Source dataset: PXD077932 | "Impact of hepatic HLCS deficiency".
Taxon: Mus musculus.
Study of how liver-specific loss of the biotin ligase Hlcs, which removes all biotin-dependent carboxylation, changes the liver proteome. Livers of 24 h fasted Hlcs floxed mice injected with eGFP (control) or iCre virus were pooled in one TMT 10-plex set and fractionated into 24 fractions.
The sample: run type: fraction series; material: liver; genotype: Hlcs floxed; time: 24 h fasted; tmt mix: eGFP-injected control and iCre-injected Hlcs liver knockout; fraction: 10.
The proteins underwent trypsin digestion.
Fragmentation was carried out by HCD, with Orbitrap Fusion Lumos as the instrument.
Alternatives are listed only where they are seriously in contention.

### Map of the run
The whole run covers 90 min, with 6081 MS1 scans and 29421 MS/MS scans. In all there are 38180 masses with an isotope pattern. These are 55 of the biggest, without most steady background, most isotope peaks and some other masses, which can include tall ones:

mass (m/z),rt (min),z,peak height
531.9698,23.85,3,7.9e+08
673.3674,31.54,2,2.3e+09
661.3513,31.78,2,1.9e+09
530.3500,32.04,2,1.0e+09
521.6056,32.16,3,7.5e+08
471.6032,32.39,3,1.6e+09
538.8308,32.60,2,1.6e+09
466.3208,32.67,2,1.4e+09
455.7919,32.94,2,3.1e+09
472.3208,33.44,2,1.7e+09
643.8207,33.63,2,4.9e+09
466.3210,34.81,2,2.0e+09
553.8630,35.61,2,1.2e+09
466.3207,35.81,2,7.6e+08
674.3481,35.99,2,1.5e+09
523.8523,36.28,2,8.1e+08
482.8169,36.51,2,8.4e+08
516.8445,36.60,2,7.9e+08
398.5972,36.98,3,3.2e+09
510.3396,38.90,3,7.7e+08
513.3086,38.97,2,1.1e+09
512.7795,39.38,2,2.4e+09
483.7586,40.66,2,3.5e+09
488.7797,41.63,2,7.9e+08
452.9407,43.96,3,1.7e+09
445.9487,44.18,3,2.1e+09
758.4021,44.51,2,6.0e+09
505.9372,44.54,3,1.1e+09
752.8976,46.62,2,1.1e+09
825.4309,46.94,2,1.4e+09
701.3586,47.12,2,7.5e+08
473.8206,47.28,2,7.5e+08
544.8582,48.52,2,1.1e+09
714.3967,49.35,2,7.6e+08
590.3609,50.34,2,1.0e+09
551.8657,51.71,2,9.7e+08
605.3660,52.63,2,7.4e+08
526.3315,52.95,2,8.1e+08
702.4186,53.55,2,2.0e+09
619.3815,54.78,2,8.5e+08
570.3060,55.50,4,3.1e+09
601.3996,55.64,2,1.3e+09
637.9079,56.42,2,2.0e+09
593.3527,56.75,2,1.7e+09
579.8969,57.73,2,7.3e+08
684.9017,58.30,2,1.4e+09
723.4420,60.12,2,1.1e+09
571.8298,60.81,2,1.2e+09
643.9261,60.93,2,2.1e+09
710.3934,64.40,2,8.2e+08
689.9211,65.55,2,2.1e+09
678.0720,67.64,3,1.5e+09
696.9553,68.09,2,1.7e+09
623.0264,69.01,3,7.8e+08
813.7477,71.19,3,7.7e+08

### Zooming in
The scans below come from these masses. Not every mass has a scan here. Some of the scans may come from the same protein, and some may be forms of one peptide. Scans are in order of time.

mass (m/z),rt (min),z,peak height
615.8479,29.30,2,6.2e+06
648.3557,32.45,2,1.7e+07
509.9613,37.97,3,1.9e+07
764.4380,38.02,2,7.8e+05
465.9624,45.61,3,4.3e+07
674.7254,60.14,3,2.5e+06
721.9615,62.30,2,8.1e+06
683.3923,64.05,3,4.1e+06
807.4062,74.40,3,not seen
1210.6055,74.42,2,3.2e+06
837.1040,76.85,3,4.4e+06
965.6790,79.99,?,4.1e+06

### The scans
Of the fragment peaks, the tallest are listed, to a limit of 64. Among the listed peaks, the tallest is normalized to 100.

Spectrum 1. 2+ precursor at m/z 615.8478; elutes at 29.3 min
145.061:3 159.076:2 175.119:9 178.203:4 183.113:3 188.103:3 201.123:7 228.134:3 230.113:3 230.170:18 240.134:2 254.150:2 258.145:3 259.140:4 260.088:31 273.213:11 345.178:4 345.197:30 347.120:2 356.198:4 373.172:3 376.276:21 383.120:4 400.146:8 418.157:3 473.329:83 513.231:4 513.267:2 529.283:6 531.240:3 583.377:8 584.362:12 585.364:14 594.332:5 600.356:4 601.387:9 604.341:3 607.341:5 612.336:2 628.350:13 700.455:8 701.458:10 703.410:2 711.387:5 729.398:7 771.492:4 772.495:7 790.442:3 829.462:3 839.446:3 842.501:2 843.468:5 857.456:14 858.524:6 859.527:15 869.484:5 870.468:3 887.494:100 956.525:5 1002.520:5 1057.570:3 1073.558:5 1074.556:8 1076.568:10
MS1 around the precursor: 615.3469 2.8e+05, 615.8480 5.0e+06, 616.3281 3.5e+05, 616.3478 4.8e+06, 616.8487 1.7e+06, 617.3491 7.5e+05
Putative peptide: SGDISAVQPK(tmt)
ID confidence: 0.99
Protein: O-phosphoseryl-tRNA(Sec) selenium transferase (Sepsecs, Q6P6M7)
Ion assignments: y1 (376.28), y2 (473.33), y3 (601.39), y4 (700.46), y5 (771.49), y6 (858.52), b2 (145.06), b3 (260.09), b4 (373.17), b6 (531.24), y3-H2O (583.38), y3-NH3 (584.36), b6-H2O (513.23), a4 (345.18), parent-NH3 2+ (607.34), int SAV-H2O (240.13), int SAV (258.15), tag ion (230.17)

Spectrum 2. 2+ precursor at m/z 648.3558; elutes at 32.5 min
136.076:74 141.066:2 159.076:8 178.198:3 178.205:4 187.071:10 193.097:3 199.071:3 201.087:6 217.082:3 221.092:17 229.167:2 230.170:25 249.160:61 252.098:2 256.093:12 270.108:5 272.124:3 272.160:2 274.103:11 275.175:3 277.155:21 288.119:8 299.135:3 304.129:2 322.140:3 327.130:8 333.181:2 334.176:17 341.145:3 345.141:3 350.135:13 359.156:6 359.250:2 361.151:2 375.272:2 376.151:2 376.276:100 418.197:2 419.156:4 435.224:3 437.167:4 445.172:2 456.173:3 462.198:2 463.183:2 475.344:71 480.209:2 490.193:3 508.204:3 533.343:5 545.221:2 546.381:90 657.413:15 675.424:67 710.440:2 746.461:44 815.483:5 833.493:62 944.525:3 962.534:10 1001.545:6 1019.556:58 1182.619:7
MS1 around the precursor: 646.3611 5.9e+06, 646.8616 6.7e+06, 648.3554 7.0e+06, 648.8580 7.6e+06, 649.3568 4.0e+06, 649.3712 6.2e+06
Putative peptide: IYGESAEAVK(tmt)
ID confidence: 0.99
Protein: RNA-binding protein FXR1 (Fxr1, Q61584)
Ion assignments: y1 (376.28), y2 (475.34), y3 (546.38), y4 (675.42), y5 (746.46), y6 (833.49), y7 (962.53), y8 (1019.56), y9 (1182.62), b2 (277.16), b3 (334.18), y1-NH3 (359.25), y4-H2O (657.41), y6-H2O (815.48), y7-H2O (944.53), y8-H2O (1001.55), a2 (249.16), int SA-H2O (141.07), int SA (159.08), int GE (187.07), int YG-CO (193.10), int ES-H2O (199.07), int AE (201.09), int ES (217.08), int YG (221.09), int GES-H2O (256.09), int ESA-H2O (270.11), int AEA (272.12), int GES (274.10), int ESA (288.12), int GESA (345.14), int YGE (350.14), int SAEA (359.16), int YGES (437.17), Y immonium (136.08), tag ion (230.17)

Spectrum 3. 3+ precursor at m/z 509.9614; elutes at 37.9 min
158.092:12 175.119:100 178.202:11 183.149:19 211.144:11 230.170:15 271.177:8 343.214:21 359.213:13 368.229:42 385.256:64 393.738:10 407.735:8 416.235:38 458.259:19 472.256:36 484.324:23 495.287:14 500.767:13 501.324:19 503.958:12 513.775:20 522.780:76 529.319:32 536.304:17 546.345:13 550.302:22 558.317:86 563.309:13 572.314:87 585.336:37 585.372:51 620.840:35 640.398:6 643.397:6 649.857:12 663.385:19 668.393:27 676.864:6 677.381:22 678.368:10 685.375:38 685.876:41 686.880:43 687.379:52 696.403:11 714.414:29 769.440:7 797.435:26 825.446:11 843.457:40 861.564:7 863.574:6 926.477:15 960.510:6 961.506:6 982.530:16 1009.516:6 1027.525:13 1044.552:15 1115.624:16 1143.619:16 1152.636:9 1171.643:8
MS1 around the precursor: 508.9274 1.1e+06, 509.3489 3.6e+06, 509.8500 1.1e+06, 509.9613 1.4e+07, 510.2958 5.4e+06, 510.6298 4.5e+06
Putative peptide: (tmt)-EGIREETVPLR
ID confidence: 0.99
Protein: Proteasome subunit beta type-1 (Psmb1, O09061)
Ion assignments: y1 (175.12), y3 (385.26), y4 (484.32), y5 (585.37), y6 (714.41), y7 (843.46), y10 2+ (585.34), b1 (359.21), b2 (416.24), b3 (529.32), b4 2+ (343.21), b5 2+ (407.74), b6 2+ (472.26), b7 (1044.55), b7 2+ (522.78), b8 (1143.62), b8 2+ (572.31), b9 2+ (620.84), b10 2+ (677.38), y1-NH3 (158.09), y2-NH3 (271.18), y3-NH3 (368.23), y6-H2O (696.40), y7-H2O (825.45), y8-NH3 (982.53), y10-NH3 (1152.64), b4-NH3 (668.39), b5-NH3 (797.44), b6-NH3 (926.48), b7-NH3 (1027.53), b7-H2O 2+ (513.78), b8-H2O 2+ (563.31), a3 (501.32), a8 (1115.62), parent-H2O 3+ (503.96), int PL-CO (183.15), int PL (211.14), tag ion (230.17)

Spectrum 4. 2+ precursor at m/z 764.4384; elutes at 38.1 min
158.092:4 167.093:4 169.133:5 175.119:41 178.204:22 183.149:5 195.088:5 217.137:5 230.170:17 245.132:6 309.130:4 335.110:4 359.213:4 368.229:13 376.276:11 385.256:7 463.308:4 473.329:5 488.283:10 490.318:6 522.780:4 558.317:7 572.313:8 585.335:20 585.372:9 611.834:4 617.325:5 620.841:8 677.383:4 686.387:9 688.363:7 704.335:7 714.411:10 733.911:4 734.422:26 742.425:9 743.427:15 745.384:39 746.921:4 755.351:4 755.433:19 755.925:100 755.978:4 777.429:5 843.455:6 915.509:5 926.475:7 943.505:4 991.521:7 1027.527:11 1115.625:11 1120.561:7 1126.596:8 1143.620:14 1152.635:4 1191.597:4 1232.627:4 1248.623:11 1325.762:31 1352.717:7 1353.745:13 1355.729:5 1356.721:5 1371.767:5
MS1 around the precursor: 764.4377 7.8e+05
Same neutral mass as scan 3, at another charge and at about the same time. Shared peaks include that scan's b9 2+, b10 2+, y1, y3, y5, y6, y7 and y10 2+.
Putative peptide: (tmt)-EGIREETVPLR
ID confidence: 0.99
Protein: Proteasome subunit beta type-1 (Psmb1, O09061)
Ion assignments: y1 (175.12), y3 (385.26), y5 (585.37), y6 (714.41), y7 (843.46), y10 2+ (585.34), b1 (359.21), b6 (943.51), b7 2+ (522.78), b8 (1143.62), b8 2+ (572.31), b9 2+ (620.84), b10 (1353.75), b10 2+ (677.38), y1-NH3 (158.09), y3-NH3 (368.23), y10-NH3 (1152.64), b6-NH3 (926.48), b7-NH3 (1027.53), b8-NH3 (1126.60), b9-H2O 2+ (611.83), a6 (915.51), a8 (1115.63), a10 (1325.76), parent-H2O 2+ (755.43), parent-NH3 2+ (755.93), tag ion (230.17)

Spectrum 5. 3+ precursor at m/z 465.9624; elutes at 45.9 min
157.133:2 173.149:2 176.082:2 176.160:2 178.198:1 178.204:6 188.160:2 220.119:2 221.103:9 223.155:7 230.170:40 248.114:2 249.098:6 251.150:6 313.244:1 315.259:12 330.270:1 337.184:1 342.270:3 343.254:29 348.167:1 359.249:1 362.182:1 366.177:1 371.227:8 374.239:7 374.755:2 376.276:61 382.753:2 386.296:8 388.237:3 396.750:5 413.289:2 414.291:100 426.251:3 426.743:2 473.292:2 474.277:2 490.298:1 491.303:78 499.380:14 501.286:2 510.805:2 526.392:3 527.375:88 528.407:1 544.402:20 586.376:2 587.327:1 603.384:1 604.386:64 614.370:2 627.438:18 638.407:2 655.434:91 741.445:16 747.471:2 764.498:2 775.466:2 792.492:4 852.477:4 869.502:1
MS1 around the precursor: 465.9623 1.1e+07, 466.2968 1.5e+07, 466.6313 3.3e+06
Putative peptide: (tmt)-IAIQHLDK(tmt)
ID confidence: 0.99
Protein: T-complex protein 1 subunit epsilon (Cct5, P80316)
Ion assignments: y1 (376.28), y2 (491.30), y3 (604.39), y4 (741.45), y4 2+ (371.23), y5 (869.50), b1 (343.25), b2 (414.29), b3 (527.38), b4 (655.43), b5 (792.49), b5 2+ (396.75), b7 2+ (510.81), y1-NH3 (359.25), y2-H2O (473.29), y2-NH3 (474.28), y3-H2O (586.38), y5-NH3 (852.48), y5-H2O 2+ (426.25), y5-NH3 2+ (426.74), b4-NH3 (638.41), b5-NH3 (775.47), b5-NH3 2+ (388.24), a1 (315.26), a2 (386.30), a3 (499.38), a4 (627.44), a5 (764.50), int HL-CO (223.16), int HL (251.15), int HLD (366.18), tag ion (230.17)

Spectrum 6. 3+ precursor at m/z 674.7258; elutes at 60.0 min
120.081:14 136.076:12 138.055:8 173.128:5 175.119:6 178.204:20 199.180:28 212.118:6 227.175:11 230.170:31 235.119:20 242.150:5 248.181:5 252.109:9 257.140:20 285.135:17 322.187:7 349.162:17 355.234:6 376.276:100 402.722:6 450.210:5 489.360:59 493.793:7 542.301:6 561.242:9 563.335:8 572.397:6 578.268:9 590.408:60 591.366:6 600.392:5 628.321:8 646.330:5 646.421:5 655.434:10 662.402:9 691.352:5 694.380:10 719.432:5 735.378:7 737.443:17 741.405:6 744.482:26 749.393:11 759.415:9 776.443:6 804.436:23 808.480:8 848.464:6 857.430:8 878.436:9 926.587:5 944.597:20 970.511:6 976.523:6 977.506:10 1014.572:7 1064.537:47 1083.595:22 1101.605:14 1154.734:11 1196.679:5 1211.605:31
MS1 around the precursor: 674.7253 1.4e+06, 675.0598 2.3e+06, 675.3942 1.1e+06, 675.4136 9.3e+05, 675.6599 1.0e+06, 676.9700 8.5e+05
Putative peptide: LLQTPHNPISLAM(ox)TLK(tmt)
ID confidence: 0.99
Protein: O-phosphoseryl-tRNA(Sec) selenium transferase (Sepsecs, Q6P6M7)
Ion assignments: y1 (376.28), y2 (489.36), y3 (590.41), y4 (737.44), y5 (808.48), b2 (227.18), b3 (355.23), b7 (804.44), b7 2+ (402.72), b9 (1014.57), b10 (1101.61), y3-H2O (572.40), y4-H2O (719.43), y5-CH4SO (744.48), y7-CH4SO (944.60), y9-CH4SO (1154.73), b10-H2O (1083.60), b10-H2O 2+ (542.30), b11-H2O (1196.68), a2 (199.18), a7 (776.44), int PH (235.12), int LQ (242.15), int HN (252.11), int PHN (349.16), int TPHN (450.21), int PHNPIS (646.33), tag ion (230.17)

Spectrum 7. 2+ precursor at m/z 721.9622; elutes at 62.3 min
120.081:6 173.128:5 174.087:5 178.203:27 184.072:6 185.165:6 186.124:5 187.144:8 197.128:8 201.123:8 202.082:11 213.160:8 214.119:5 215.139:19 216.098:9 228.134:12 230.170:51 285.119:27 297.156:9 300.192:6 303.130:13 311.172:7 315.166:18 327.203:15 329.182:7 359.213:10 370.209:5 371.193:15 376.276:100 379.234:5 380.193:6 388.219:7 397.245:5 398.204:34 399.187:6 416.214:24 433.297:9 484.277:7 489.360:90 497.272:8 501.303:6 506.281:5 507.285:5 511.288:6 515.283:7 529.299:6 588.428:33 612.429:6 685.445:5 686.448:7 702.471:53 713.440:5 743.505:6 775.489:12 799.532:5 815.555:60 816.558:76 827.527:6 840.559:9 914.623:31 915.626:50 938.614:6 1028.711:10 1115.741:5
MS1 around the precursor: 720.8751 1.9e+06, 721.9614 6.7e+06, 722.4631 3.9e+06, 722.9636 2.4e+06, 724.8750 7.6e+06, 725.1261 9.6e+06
Putative peptide: ITNSLVLNVIK(tmt)
ID confidence: 0.99
Protein: O-phosphoseryl-tRNA(Sec) selenium transferase (Sepsecs, Q6P6M7)
Ion assignments: y1 (376.28), y2 (489.36), y3 (588.43), y4 (702.47), y5 (815.56), y6 (914.62), b2 (215.14), b3 (329.18), b4 (416.21), b5 (529.30), y4-NH3 (685.45), b2-H2O (197.13), b3-H2O (311.17), b4-H2O (398.20), b4-NH3 (399.19), b5-H2O (511.29), a2 (187.14), a4 (388.22), a5 (501.30), int SL-CO (173.13), int NS-CO (174.09), int NS-H2O (184.07), int LV-CO (185.17), int NV-CO (186.12), int SL (201.12), int NS (202.08), int LV (213.16), int NV (214.12), int TN (216.10), int LN (228.13), int TNS-H2O (285.12), int NSL-H2O (297.16), int SLV (300.19), int TNS (303.13), int NSL (315.17), int VLN (327.20), tag ion (230.17)

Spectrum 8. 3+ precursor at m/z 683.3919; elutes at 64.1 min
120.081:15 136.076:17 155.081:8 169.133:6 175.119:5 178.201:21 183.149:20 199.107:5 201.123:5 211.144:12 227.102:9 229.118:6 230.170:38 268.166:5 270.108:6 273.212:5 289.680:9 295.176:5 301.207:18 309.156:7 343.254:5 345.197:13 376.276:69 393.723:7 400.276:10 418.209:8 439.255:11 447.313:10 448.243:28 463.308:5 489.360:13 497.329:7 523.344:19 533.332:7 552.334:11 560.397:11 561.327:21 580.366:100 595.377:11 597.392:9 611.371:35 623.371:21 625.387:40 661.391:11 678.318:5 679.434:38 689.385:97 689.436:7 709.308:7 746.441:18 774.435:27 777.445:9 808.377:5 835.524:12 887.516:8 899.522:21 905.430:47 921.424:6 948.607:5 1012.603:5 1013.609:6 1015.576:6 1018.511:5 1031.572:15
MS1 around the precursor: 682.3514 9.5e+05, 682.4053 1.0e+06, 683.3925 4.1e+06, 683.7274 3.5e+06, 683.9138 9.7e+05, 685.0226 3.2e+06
Putative peptide: (tmt)-AM(ox)LQPLLDNQVGFK(tmt)
ID confidence: 0.99
Protein: Proteasome subunit beta type-1 (Psmb1, O09061)
Ion assignments: y1 (376.28), y2 (523.34), y3 (580.37), y4 (679.43), b1 (301.21), b2 (448.24), b3 (561.33), b4 (689.39), b6 (899.52), b7 (1012.60), b3-CH4SO (497.33), b4-CH4SO (625.39), b6-CH4SO (835.52), b7-CH4SO (948.61), a1 (273.21), a3 (533.33), a4 (661.39), int PL-CO (183.15), int LD-CO (201.12), int PL (211.14), int LD (229.12), int PLLD (439.26), F immonium (120.08), tag ion (230.17), b7 iso1 (1013.61)

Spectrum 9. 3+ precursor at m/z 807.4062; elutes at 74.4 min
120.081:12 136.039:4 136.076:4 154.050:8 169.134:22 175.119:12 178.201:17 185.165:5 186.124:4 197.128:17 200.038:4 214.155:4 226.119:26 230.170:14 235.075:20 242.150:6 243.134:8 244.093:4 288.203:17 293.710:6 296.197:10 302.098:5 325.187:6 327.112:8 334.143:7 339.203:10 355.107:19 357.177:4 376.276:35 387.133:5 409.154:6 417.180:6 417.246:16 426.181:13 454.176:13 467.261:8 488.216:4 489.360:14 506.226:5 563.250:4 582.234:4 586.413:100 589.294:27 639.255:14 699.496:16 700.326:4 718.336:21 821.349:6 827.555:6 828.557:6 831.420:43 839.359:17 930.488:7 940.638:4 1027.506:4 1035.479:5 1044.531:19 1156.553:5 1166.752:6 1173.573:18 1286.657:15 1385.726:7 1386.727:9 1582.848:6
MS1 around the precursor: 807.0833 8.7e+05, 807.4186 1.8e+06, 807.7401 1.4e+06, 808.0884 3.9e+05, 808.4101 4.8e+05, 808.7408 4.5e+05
Putative peptide: SM(ox)VTAGFEPVVIENVLEGDELR
ID confidence: 0.99
Protein: O-phosphoseryl-tRNA(Sec) selenium transferase (Sepsecs, Q6P6M7)
Ion assignments: y1 (175.12), y2 (288.20), y3 (417.25), y5 (589.29), y6 (718.34), y7 (831.42), y8 (930.49), y9 (1044.53), y10 (1173.57), y11 (1286.66), y12 (1385.73), b2 (235.08), b3 (334.14), b5 (506.23), b6 (563.25), b8 (839.36), b10 (1035.48), y6-H2O (700.33), y9-NH3 (1027.51), y10-NH3 (1156.55), b4-H2O (417.18), b5-H2O (488.22), b8-H2O (821.35), int PVV (296.20), int EGD (302.10), int IEN (357.18), F immonium (120.08), y12 iso1 (1386.73)

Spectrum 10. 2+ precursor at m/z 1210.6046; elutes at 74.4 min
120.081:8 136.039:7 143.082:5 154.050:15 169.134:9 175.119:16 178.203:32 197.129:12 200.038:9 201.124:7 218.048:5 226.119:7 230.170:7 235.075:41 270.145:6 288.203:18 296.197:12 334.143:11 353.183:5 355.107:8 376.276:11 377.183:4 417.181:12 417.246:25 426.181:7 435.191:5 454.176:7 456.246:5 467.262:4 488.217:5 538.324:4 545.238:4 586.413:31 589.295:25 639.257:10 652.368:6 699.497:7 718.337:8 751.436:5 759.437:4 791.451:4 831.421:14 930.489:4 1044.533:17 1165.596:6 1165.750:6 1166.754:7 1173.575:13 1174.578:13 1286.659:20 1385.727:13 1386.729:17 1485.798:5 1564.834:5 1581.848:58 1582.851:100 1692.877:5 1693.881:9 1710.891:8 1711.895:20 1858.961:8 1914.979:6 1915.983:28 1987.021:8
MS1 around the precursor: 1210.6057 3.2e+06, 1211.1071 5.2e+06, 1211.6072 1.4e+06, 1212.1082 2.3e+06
The same neutral mass as scan 9, at another charge and at about the same time. The peaks in common include that scan's y5, y6, y7, y8, y9, y10, y11 and y12.
Putative peptide: SM(ox)VTAGFEPVVIENVLEGDELR
ID confidence: 0.99
Protein: O-phosphoseryl-tRNA(Sec) selenium transferase (Sepsecs, Q6P6M7)
Ion assignments: y1 (175.12), y2 (288.20), y3 (417.25), y5 (589.30), y6 (718.34), y7 (831.42), y8 (930.49), y9 (1044.53), y10 (1173.58), y11 (1286.66), y12 (1385.73), y14 (1581.85), y15 (1710.89), y17 (1914.98), b2 (235.08), b3 (334.14), b4 (435.19), y14-NH3 (1564.83), y15-H2O (1692.88), b3-CH4SO (270.15), b4-H2O (417.18), b5-H2O (488.22), b6-H2O (545.24), int PV-CO (169.13), int PV (197.13), int VT (201.12), int PVV (296.20), int TAGF (377.18), int VIEN (456.25), int PVVIE (538.32), int PVVIEN (652.37), F immonium (120.08), y10 iso1 (1174.58), y12 iso1 (1386.73), y14 iso1 (1582.85), y15-H2O iso1 (1693.88)

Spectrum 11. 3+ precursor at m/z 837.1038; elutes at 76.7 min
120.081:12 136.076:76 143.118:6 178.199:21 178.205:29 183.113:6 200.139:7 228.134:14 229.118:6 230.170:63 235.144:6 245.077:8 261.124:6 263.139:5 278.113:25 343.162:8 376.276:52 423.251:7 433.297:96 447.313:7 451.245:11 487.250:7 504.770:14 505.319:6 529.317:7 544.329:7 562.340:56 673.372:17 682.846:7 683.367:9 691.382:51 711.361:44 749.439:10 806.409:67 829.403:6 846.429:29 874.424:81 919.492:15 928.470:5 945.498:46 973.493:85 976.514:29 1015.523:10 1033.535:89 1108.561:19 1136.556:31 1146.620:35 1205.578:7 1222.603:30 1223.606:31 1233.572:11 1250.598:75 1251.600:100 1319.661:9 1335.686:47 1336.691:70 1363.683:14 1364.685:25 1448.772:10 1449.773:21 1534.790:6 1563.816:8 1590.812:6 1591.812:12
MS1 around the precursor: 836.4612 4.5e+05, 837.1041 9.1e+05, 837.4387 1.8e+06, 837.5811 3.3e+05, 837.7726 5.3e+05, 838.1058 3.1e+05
Putative peptide: RFFPYYVYNIIGGLDEEGK(tmt)
ID confidence: 0.99
Protein: Proteasome subunit beta type-1 (Psmb1, O09061)
Ion assignments: y1 (376.28), y2 (433.30), y3 (562.34), y4 (691.38), y5 (806.41), y6 (919.49), y7 (976.51), y8 (1033.54), y9 (1146.62), b3 (451.25), b5 (711.36), b6 (874.42), b7 (973.49), b7 2+ (487.25), b8 (1136.56), b9 (1250.60), b10 (1363.68), b13 (1590.81), y3-H2O (544.33), y4-H2O (673.37), y8-H2O (1015.52), b9-NH3 (1233.57), a3 (423.25), a5 (683.37), a6 (846.43), a7 (945.50), a8 (1108.56), a9 (1222.60), a10 (1335.69), int NI-CO (200.14), int NI (228.13), int LD (229.12), int YV-CO (235.14), int DE (245.08), int PY (261.12), int YV (263.14), int YN (278.11), int GGLD (343.16), F immonium (120.08), Y immonium (136.08), tag ion (230.17), a9 iso1 (1223.61), b9 iso1 (1251.60), a10 iso1 (1336.69)

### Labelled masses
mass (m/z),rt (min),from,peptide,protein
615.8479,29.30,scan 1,SGDISAVQPK(tmt),Sepsecs
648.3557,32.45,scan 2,IYGESAEAVK(tmt),Fxr1
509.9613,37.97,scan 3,(tmt)-EGIREETVPLR,Psmb1
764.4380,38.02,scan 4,(tmt)-EGIREETVPLR,Psmb1
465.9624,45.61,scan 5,(tmt)-IAIQHLDK(tmt),Cct5
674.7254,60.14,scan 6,LLQTPHNPISLAM(ox)TLK(tmt),Sepsecs
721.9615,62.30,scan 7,ITNSLVLNVIK(tmt),Sepsecs
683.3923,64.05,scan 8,(tmt)-AM(ox)LQPLLDNQVGFK(tmt),Psmb1
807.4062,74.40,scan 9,SM(ox)VTAGFEPVVIENVLEGDELR,Sepsecs
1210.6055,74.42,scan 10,SM(ox)VTAGFEPVVIENVLEGDELR,Sepsecs
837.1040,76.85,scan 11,RFFPYYVYNIIGGLDEEGK(tmt),Psmb1
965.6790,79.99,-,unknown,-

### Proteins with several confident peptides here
- Scans 1, 6, 7, 9 and 10: 4 peptides of O-phosphoseryl-tRNA(Sec) selenium transferase (Sepsecs, Q6P6M7). These scans cover residues 98-107, 117-127, 178-199 and 363-378 of its 504 residues.
- Scans 3, 4, 8 and 11: 3 peptides of Proteasome subunit beta type-1 (Psmb1, O09061). These scans cover residues 127-145, 170-183 and 228-238 of its 240 residues.